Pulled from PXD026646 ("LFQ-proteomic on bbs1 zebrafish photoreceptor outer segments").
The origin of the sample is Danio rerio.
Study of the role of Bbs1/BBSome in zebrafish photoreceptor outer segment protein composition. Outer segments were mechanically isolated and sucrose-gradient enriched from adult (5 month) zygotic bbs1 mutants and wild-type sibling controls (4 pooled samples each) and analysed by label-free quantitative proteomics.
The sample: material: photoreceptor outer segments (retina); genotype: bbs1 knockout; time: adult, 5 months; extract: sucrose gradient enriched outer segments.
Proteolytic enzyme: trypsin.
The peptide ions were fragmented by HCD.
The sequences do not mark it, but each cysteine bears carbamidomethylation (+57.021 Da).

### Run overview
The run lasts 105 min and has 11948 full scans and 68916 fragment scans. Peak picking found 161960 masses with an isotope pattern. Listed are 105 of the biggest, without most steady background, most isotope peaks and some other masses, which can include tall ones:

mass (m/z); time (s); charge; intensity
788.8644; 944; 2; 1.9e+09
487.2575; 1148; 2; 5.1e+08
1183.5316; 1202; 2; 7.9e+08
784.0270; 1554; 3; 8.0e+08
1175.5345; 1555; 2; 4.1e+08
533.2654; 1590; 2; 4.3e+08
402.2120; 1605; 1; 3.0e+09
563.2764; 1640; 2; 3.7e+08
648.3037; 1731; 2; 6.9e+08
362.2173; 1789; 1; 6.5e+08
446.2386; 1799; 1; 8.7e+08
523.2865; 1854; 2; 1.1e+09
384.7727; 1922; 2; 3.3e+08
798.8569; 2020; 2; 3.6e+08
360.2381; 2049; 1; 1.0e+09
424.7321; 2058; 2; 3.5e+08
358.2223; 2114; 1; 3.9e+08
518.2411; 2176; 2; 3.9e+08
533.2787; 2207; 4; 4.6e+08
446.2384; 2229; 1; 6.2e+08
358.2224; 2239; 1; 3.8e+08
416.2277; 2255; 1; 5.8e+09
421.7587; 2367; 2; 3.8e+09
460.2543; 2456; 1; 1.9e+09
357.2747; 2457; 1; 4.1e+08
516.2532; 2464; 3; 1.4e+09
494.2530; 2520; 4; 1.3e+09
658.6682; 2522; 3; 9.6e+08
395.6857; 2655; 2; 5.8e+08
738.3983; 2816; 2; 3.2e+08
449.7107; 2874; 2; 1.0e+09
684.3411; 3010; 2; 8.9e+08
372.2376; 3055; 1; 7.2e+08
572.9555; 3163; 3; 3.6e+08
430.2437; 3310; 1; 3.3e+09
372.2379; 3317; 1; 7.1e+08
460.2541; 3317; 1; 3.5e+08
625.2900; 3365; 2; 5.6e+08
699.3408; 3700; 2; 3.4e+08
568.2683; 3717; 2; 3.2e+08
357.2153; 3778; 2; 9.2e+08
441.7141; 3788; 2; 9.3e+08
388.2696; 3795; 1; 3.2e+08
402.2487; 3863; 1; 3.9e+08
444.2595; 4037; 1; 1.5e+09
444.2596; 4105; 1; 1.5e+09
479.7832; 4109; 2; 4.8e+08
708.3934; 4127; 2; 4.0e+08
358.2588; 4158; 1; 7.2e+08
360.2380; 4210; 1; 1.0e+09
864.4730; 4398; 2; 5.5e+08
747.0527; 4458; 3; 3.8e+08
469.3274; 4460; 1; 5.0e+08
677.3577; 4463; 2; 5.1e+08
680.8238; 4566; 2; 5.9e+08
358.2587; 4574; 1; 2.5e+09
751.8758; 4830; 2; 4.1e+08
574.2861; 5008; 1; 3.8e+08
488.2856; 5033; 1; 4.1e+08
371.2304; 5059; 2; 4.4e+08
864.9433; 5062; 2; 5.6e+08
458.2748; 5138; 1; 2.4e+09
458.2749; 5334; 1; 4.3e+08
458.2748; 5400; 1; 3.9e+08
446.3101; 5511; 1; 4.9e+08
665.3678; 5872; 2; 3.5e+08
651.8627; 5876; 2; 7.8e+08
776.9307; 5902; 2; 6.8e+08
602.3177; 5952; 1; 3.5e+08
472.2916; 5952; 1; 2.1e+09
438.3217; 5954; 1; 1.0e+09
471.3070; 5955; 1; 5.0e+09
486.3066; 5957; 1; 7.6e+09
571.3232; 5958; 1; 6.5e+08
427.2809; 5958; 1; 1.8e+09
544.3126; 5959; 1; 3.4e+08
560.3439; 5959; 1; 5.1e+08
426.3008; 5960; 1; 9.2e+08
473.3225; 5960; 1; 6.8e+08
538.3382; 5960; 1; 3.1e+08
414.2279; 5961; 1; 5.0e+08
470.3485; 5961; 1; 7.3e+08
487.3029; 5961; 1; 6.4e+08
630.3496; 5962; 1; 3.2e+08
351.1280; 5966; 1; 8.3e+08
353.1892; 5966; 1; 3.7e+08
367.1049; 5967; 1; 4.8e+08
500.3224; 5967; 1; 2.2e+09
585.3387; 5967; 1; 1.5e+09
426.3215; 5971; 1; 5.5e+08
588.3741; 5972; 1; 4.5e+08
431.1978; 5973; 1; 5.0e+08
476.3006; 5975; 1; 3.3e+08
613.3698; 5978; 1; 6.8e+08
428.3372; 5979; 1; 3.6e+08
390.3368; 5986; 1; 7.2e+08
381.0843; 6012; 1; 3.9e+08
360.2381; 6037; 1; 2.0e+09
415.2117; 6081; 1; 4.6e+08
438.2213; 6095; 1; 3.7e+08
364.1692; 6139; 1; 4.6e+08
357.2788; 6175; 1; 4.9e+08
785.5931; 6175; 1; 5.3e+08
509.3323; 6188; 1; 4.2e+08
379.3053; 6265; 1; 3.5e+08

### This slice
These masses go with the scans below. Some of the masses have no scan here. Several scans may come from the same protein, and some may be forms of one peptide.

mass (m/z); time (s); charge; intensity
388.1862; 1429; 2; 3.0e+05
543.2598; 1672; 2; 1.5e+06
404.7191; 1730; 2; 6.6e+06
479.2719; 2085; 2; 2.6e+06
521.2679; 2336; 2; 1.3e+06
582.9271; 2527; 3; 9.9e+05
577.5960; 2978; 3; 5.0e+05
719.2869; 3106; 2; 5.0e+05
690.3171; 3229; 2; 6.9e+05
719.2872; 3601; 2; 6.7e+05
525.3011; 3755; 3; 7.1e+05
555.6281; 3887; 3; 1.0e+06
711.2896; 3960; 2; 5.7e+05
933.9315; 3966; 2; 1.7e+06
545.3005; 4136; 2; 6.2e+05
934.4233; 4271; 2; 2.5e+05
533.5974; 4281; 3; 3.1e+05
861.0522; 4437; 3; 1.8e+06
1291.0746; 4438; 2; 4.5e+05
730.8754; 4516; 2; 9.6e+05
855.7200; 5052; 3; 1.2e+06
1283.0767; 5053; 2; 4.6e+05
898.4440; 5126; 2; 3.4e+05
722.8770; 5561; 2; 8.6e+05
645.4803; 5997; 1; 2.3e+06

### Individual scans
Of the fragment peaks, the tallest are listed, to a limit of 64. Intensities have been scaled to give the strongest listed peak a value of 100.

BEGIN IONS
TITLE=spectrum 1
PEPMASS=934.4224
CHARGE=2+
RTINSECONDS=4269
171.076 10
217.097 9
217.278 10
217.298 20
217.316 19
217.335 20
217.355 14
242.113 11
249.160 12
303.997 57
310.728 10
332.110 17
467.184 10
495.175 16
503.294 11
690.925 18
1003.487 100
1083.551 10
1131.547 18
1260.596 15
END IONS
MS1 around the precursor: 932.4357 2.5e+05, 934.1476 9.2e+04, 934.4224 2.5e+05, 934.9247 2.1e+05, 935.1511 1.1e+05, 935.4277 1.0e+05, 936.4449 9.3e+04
Leading candidate: no peptide assigned

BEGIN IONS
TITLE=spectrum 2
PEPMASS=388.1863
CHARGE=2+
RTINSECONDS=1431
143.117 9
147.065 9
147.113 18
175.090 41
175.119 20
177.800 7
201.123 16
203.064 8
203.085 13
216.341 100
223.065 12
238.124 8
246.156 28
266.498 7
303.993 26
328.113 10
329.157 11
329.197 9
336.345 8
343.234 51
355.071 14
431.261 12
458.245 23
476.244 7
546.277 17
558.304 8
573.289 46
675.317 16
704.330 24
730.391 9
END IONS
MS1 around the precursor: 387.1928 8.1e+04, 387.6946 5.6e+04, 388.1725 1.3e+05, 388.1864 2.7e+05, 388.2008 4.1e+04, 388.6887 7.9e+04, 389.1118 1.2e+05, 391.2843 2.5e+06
Leading candidate: AMDDPVK - moderate
Fragment ions: y1 147.113; a2 175.090; b2 203.085; int(DDP) 328.113; y3 343.234; y5 573.289; y6 704.330

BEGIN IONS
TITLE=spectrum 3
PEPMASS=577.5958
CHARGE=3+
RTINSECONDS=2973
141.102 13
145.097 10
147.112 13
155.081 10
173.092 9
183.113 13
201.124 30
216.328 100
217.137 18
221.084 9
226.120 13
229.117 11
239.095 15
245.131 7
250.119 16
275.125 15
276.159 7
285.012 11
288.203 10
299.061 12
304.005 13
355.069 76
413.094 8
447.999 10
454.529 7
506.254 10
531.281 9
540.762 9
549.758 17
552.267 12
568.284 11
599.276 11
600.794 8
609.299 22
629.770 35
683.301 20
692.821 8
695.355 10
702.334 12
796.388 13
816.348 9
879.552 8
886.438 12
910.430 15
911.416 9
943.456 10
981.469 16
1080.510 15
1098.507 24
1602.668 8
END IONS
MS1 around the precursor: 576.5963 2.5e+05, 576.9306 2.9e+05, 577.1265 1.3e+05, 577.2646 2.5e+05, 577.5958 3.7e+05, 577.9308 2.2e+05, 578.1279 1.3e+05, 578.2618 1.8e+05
Leading candidate: EVMICPDSSLEDAHK - high
Fragment ions: y1 147.112; a2 201.124; b2 229.117; y10^2+ 549.758; y5 599.276; y11^2+ 629.770; y10 1098.507
Probable co-eluting peptide: ATANIMFEEK [z=2] - b2 173.092; y4 552.267; y5 683.301; y6 796.388; y7 910.430; y8 981.469

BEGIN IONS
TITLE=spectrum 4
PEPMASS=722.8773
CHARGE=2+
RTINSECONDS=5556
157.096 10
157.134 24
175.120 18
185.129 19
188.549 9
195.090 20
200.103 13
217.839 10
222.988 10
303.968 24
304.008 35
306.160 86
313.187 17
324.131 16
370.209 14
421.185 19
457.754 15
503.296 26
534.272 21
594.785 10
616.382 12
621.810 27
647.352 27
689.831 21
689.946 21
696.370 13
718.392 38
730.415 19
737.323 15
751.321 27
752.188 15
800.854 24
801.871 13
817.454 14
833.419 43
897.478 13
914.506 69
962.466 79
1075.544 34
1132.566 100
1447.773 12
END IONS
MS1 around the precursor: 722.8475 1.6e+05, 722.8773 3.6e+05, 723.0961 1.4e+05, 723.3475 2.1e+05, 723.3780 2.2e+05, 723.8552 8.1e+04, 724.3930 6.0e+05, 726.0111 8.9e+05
Leading candidate: LAQGLEDALLDMR - very high
Fragment ions: a2 157.134; y1 175.120; b2 185.129; int(AQ) 200.103; y2 306.160; b3 313.187; b4 370.209; y3 421.185; y4 534.272; y11-18^2+ 621.810; y5 647.352; y6 718.392; y7 833.419; y8 962.466; y9 1075.544; y10 1132.566

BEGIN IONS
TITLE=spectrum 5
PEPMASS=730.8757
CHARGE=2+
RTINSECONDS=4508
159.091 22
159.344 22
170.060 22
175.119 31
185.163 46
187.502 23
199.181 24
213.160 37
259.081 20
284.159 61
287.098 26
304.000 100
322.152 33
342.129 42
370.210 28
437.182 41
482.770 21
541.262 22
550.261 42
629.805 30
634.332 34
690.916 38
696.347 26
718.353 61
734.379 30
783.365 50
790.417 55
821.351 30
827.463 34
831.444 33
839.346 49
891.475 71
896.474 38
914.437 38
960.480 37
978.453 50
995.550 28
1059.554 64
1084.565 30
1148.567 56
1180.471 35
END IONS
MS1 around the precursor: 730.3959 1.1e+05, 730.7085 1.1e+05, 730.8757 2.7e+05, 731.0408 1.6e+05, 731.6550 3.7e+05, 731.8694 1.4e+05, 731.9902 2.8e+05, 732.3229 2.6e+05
Relative to scan 4, this peptide measures about 16.00 Da heavier. The peaks in common include that scan's b4 and y1. Shifted by that mass: that scan's y2 to 322.152, y3 to 437.182, y4 to 550.261, y6 to 734.379, y8 to 978.453.
Leading candidate: LAQGLEDALLDM(ox)R - very high
Fragment ions: y1 175.119; y2 322.152; b4 370.210; y3 437.182; y4 550.261; y11-18^2+ 629.805; y6 734.379; y8 978.453; y10-64 1084.565; y10 1148.567

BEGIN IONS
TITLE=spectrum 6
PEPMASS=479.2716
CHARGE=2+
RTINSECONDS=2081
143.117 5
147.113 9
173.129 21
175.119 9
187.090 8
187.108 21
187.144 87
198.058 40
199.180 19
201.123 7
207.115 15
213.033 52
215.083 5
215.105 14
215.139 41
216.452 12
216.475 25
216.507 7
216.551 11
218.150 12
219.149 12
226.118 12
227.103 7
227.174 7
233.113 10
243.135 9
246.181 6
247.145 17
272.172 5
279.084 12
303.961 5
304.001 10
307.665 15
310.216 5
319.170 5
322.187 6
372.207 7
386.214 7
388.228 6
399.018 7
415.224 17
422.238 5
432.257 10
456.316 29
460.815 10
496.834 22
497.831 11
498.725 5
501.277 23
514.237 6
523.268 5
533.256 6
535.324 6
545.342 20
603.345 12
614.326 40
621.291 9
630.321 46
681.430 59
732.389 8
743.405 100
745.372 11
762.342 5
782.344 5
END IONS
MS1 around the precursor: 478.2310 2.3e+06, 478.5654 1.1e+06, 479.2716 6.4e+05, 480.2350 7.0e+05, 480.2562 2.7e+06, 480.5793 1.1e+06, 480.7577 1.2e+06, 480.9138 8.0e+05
Leading candidate: TLLEQTPR - very high
Fragment ions: y1 175.119; a2 187.144; b2 215.139; y2 272.172; b3-18 310.216; y6^2+ 372.207; y4 501.277; y5 630.321; y6 743.405

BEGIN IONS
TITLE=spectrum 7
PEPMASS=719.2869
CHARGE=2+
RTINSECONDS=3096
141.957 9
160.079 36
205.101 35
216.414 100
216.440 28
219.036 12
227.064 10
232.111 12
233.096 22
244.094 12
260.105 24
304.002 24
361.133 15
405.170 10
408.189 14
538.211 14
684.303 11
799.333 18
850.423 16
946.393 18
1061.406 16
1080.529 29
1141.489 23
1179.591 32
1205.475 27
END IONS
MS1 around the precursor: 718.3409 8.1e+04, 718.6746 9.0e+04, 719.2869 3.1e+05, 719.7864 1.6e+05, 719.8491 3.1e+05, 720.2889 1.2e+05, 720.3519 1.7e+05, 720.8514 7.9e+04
Leading candidate: MTGSDFDFENM(ox)K - very high
Fragment ions: a2 205.101; b2 233.096; int(TGSD) 361.133; y3 408.189; y5 684.303; y6 799.333; y7 946.393; y8 1061.406; y10 1205.475

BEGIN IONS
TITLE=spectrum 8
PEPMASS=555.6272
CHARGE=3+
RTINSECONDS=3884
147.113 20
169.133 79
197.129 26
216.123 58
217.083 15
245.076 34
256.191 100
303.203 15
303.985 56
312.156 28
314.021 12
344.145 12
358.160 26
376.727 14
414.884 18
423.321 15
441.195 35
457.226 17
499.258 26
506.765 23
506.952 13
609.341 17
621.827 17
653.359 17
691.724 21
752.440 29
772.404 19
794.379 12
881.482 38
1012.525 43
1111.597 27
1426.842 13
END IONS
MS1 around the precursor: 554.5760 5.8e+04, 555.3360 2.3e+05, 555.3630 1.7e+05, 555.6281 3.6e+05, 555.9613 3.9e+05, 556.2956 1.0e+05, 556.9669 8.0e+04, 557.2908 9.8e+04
Leading candidate: PVDEIVMEGGHVVGVK - very high
Fragment ions: y1 147.113; a2 169.133; b2 197.129; int(DE-28) 217.083; int(DE) 245.076; y3 303.203; b3 312.156; int(VDE) 344.145; int(DEI) 358.160; y8^2+ 376.727; b4 441.195; int(VDEI) 457.226; y10^2+ 506.765; b6 653.359; y8 752.440; y9 881.482; y10 1012.525; y11 1111.597

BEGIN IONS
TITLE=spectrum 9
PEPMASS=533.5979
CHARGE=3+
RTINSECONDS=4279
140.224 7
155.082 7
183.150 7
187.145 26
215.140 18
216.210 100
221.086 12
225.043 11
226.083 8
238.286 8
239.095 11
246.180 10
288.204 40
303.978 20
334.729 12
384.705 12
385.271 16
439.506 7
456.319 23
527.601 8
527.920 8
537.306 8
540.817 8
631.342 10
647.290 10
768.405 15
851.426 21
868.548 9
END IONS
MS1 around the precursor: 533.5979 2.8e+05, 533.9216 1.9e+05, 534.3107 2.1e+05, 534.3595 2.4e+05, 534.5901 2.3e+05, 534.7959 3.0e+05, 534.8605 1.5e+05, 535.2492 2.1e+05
Leading candidate: QNMNIMVHDLDLR - high
Fragment ions: b2-17 226.083; y2 288.204; y6^2+ 384.705; parent-18^3+ 527.601; parent-17^3+ 527.920; y5 631.342; b11-18^2+ 647.290; y6 768.405

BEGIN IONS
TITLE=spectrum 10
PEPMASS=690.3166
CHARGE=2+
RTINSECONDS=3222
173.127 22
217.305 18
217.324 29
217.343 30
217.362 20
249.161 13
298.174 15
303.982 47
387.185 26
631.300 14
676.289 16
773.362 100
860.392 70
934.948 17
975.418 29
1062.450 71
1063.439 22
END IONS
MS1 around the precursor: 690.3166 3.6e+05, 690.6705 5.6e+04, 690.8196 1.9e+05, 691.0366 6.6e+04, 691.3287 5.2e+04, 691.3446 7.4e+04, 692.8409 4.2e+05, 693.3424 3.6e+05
Leading candidate: FGISDSPPESMGR - high
Fragment ions: y7^2+ 387.185; y7 773.362; y8 860.392; y9 975.418; y10 1062.450

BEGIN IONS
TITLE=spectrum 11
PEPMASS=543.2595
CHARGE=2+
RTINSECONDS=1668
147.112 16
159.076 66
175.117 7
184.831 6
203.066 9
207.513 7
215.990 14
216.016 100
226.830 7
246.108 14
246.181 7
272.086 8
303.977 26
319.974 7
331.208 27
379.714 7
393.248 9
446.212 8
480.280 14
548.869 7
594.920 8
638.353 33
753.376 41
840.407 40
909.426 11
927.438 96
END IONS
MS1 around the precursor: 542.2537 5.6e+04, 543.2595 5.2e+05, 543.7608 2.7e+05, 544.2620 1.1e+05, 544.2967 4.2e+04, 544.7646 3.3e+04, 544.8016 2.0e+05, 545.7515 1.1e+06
Leading candidate: SASSDSASFVK - very high
Fragment ions: y1 147.112; b2 159.076; int(SD) 203.066; b3 246.108; y2 246.181; y3 393.248; y4 480.280; y6 638.353; y7 753.376; y8 840.407; y9-18 909.426; y9 927.438

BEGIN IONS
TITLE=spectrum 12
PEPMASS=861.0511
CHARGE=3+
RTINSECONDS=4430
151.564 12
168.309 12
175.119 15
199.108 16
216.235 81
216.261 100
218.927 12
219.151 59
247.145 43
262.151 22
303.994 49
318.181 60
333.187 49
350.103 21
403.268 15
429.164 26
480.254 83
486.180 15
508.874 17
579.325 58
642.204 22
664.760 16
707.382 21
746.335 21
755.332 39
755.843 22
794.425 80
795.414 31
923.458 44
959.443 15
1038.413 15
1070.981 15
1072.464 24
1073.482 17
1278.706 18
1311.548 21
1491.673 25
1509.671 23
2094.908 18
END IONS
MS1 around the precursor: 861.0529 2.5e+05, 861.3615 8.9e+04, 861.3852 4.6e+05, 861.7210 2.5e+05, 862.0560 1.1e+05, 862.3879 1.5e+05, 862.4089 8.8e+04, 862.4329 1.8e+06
Leading candidate: FVAISDM(ox)YEPTDDGTESQVFASR - very high
Fragment ions: y1 175.119; int(PT) 199.108; a2 219.151; b2 247.145; y2 262.151; b3 318.181; y3 333.187; int(SDM(ox)) 350.103; int(PTDD) 429.164; y4 480.254; int(PTDDG) 486.180; y5 579.325; y6 707.382; y14-18^2+ 746.335; y8 923.458; b9 1072.464; y14-18 1491.673; y14 1509.671

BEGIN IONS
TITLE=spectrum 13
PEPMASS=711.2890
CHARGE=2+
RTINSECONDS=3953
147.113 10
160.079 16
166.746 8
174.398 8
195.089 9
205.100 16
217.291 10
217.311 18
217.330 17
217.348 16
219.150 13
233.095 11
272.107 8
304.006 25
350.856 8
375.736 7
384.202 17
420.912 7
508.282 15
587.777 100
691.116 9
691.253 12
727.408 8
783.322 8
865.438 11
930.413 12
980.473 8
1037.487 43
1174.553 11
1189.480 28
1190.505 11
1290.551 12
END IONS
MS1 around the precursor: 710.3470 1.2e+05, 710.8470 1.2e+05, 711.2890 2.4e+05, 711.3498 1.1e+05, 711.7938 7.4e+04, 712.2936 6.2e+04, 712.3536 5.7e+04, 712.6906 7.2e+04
Relative to scan 7, this peptide measures about 16.00 Da lighter. Recurring here: that scan's b2. Moved by the same mass: that scan's y6 to 783.322, y7 to 930.413, y10 to 1189.480.
Leading candidate: MTGSDFDFENMK - high
Fragment ions: y1 147.113; a2 205.100; b2 233.095; b3-18 272.107; y6 783.322; y7 930.413; y10 1189.480; y11 1290.551

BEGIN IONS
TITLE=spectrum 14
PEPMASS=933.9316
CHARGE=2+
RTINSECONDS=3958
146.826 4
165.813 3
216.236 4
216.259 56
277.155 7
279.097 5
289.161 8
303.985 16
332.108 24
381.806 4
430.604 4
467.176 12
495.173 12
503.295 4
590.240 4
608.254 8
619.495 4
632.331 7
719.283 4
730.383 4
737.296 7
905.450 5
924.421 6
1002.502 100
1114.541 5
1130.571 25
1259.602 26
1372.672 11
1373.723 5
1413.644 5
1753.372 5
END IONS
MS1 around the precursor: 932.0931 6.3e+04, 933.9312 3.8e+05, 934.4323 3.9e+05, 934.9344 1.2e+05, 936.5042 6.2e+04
Leading candidate: TDDYLEQPCLETINR - very high
Fragment ions: int(YL) 277.155; int(DY) 279.097; y2 289.161; b3 332.108; a4 467.176; b4 495.173; y4 503.295; b5-18 590.240; b5 608.254; y5 632.331; b6-18 719.283; b6 737.296; y7 905.450; y8 1002.502; y9 1130.571; y10 1259.602; y11 1372.672

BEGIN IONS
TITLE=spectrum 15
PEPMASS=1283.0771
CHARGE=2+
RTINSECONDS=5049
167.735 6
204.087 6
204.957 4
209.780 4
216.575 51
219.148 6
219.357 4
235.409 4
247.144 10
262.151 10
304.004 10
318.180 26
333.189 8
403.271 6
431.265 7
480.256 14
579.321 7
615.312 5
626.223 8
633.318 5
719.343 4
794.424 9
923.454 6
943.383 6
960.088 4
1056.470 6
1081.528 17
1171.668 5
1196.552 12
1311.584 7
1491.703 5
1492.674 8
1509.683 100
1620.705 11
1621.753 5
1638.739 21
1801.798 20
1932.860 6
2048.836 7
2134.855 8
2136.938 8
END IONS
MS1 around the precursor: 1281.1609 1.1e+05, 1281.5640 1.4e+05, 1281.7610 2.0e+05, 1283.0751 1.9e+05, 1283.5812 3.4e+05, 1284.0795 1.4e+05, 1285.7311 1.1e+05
Compared with scan 12, this peptide measures about 15.99 Da lighter. Shared peaks include that scan's b2, b3, y2, y3, y4, y5, y8 and y14. Moved by the same mass: that scan's b9 to 1056.470.
Leading candidate: FVAISDMYEPTDDGTESQVFASR - very high
Fragment ions: a2 219.148; b2 247.144; y2 262.151; b3 318.180; y3 333.189; a4 403.271; b4 431.265; y4 480.256; y5 579.321; b6-18 615.312; b6 633.318; y7 794.424; y8 923.454; b9 1056.470; y10 1081.528; y11 1196.552; y12 1311.584; y14-17 1492.674; y14 1509.683; y15-18 1620.705; y15 1638.739; y16 1801.798

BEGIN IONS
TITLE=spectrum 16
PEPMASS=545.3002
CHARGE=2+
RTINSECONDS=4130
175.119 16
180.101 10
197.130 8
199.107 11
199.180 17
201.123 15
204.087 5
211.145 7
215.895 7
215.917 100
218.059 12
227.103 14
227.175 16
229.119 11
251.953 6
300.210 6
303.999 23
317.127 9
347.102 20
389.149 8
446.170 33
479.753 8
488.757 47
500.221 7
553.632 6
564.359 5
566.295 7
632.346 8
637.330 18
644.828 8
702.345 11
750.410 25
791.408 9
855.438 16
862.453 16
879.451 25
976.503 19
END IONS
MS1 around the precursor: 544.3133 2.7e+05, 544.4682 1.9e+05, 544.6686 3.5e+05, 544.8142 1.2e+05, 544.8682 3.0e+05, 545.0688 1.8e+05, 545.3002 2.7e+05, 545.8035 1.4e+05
Leading candidate: IPELAEYVR - very high
Fragment ions: y1 175.119; b2 211.145; y8-18^2+ 479.753; y8^2+ 488.757; y4 566.295; y5 637.330; y6 750.410; y7 879.451; y8 976.503

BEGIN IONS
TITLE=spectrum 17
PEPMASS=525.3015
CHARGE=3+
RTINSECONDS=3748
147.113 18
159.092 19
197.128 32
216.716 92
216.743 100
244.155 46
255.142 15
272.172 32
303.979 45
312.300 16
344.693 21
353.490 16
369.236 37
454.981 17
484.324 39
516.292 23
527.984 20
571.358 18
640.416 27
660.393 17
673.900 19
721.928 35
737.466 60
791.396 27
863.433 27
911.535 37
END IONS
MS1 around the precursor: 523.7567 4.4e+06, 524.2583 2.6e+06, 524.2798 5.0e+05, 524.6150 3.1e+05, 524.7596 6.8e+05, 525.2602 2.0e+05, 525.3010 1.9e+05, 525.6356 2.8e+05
Leading candidate: MPVVVHSSPGVVLPR - high
Fragment ions: y2-17 255.142; y2 272.172; y7^2+ 369.236; y4 484.324; y6 640.416; y14^2+ 721.928; y7 737.466; y9 911.535

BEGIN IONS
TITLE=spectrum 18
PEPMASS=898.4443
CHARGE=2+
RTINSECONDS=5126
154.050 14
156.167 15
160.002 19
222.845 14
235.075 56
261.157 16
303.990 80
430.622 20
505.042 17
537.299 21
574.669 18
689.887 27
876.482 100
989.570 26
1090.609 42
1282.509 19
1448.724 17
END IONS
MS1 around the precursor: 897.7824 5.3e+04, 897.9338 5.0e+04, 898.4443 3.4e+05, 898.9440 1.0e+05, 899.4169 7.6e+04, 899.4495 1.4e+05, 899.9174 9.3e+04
Leading candidate: SM(ox)IDNETLPLEYLGGK - high
Fragment ions: b2 235.075; y3 261.157; y5 537.299; y8 876.482; y9 989.570; y10 1090.609; y13 1448.724

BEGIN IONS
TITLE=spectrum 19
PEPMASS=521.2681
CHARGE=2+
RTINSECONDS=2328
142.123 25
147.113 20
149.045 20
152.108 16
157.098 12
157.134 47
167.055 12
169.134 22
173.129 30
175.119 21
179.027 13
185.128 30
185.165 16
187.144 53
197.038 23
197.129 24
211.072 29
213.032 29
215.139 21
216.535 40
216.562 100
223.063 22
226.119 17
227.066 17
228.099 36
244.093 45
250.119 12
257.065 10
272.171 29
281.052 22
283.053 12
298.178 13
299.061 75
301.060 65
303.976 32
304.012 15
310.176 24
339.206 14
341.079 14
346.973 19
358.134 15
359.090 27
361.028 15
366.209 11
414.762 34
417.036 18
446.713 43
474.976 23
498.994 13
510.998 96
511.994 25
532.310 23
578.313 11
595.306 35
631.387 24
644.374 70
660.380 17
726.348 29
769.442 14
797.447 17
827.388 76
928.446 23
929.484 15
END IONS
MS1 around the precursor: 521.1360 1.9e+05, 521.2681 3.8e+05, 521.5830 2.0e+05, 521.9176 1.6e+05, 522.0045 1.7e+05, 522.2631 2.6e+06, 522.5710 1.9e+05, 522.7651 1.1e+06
Leading candidate: LTTMGEVYK - very high
Fragment ions: y1 147.113; a2 187.144; b2-18 197.129; b2 215.139; b3-18 298.178; y2 310.176; y5 595.306; y6 726.348; y7 827.388; y8 928.446

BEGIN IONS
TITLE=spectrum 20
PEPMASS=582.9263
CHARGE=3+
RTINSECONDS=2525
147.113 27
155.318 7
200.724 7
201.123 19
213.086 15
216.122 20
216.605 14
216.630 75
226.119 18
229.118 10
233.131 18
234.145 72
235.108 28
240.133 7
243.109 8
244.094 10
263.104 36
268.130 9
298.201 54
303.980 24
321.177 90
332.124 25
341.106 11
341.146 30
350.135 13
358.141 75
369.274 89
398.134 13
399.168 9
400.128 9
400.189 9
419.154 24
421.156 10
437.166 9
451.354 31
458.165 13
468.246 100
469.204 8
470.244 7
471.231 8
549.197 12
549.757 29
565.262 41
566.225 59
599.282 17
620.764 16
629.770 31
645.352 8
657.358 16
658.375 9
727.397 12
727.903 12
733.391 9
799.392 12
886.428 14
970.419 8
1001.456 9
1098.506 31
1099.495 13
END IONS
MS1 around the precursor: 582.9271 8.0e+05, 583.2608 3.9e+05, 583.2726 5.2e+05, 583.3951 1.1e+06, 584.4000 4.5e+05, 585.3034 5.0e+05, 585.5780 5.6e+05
Relative to scan 3, this peptide measures about 15.99 Da heavier. Shared peaks include scan 3's b2, y1, y5, y10, y10^2+ and y11^2+.
Leading candidate: EVM(ox)ICPDSSLEDAHK - very high
Fragment ions: y1 147.113; a2 201.123; b2 229.118; b3-18 358.141; int(M(ox)IC) 421.156; y4 470.244; b4-18 471.231; y10^2+ 549.757; y5 599.282; y11-18^2+ 620.764; y11^2+ 629.770; y7 799.392; y8 886.428; y9 1001.456; y10 1098.506

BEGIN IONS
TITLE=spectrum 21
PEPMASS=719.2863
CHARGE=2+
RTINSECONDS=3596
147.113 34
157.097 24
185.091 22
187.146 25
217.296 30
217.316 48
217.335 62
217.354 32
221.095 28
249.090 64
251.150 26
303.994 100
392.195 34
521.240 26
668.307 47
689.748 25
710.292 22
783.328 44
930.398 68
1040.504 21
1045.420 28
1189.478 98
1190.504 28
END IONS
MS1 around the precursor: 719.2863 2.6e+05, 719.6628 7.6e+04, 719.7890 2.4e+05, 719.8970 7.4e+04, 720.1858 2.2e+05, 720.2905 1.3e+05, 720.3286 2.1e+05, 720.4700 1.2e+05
Relative to scan 13, this peptide measures about 15.99 Da heavier. Shared peaks include that scan's y1, y6, y7 and y10. Shifted by that mass: scan 13's b2 to 249.090.
Leading candidate: M(ox)TGSDFDFENMK - very high
Fragment ions: y1 147.113; b2-64 185.091; a2 221.095; b2 249.090; y3 392.195; y4 521.240; y5 668.307; parent-18^2+ 710.292; y6 783.328; y7 930.398; y8 1045.420; y10 1189.478

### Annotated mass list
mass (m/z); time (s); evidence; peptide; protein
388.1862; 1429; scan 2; AMDDPVK (uncertain); crata, if the peptide is right
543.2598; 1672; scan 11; SASSDSASFVK; crata
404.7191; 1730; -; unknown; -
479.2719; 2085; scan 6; TLLEQTPR; crata
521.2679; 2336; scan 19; LTTMGEVYK; gdi1
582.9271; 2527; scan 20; EVM(ox)ICPDSSLEDAHK; park7
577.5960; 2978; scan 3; EVMICPDSSLEDAHK; park7
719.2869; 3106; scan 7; MTGSDFDFENM(ox)K; gdi1
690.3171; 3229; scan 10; FGISDSPPESMGR; gdi1
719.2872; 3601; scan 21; M(ox)TGSDFDFENMK; gdi1
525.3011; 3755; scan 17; MPVVVHSSPGVVLPR; crata
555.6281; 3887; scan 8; PVDEIVMEGGHVVGVK; gdi1
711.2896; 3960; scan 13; MTGSDFDFENMK; gdi1
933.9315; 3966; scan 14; TDDYLEQPCLETINR; gdi1
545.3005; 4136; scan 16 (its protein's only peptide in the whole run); IPELAEYVR; Protein CutA homolog isoform X1 (A0AC58JSW2) (rests on one peptide)
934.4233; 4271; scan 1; unknown; -
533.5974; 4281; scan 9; QNMNIMVHDLDLR; crata
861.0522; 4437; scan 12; FVAISDM(ox)YEPTDDGTESQVFASR; gdi1
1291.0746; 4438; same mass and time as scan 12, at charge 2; FVAISDM(ox)YEPTDDGTESQVFASR; gdi1
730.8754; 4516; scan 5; LAQGLEDALLDM(ox)R; crata
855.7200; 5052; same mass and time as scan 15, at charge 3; FVAISDMYEPTDDGTESQVFASR; gdi1
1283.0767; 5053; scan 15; FVAISDMYEPTDDGTESQVFASR; gdi1
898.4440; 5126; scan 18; SM(ox)IDNETLPLEYLGGK; crata
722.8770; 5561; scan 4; LAQGLEDALLDMR; crata
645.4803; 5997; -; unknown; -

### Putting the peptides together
- Scans 4, 5, 6, 9, 11, 17 and 18: 6 peptides of Carnitine O-acetyltransferase (crata, Q642H6). These scans cover residues 117-131, 156-171, 403-415, 475-485 and 608-628 of its 631 residues. Scan 2 may belong here too.
- Scans 7, 8, 10, 12, 13, 14, 15, 19 and 21: 6 peptides of Rab GDP dissociation inhibitor (gdi1, A2AR68). These scans cover residues 56-68, 165-173, 194-208, 254-269, 380-402 and 424-435 of its 447 residues.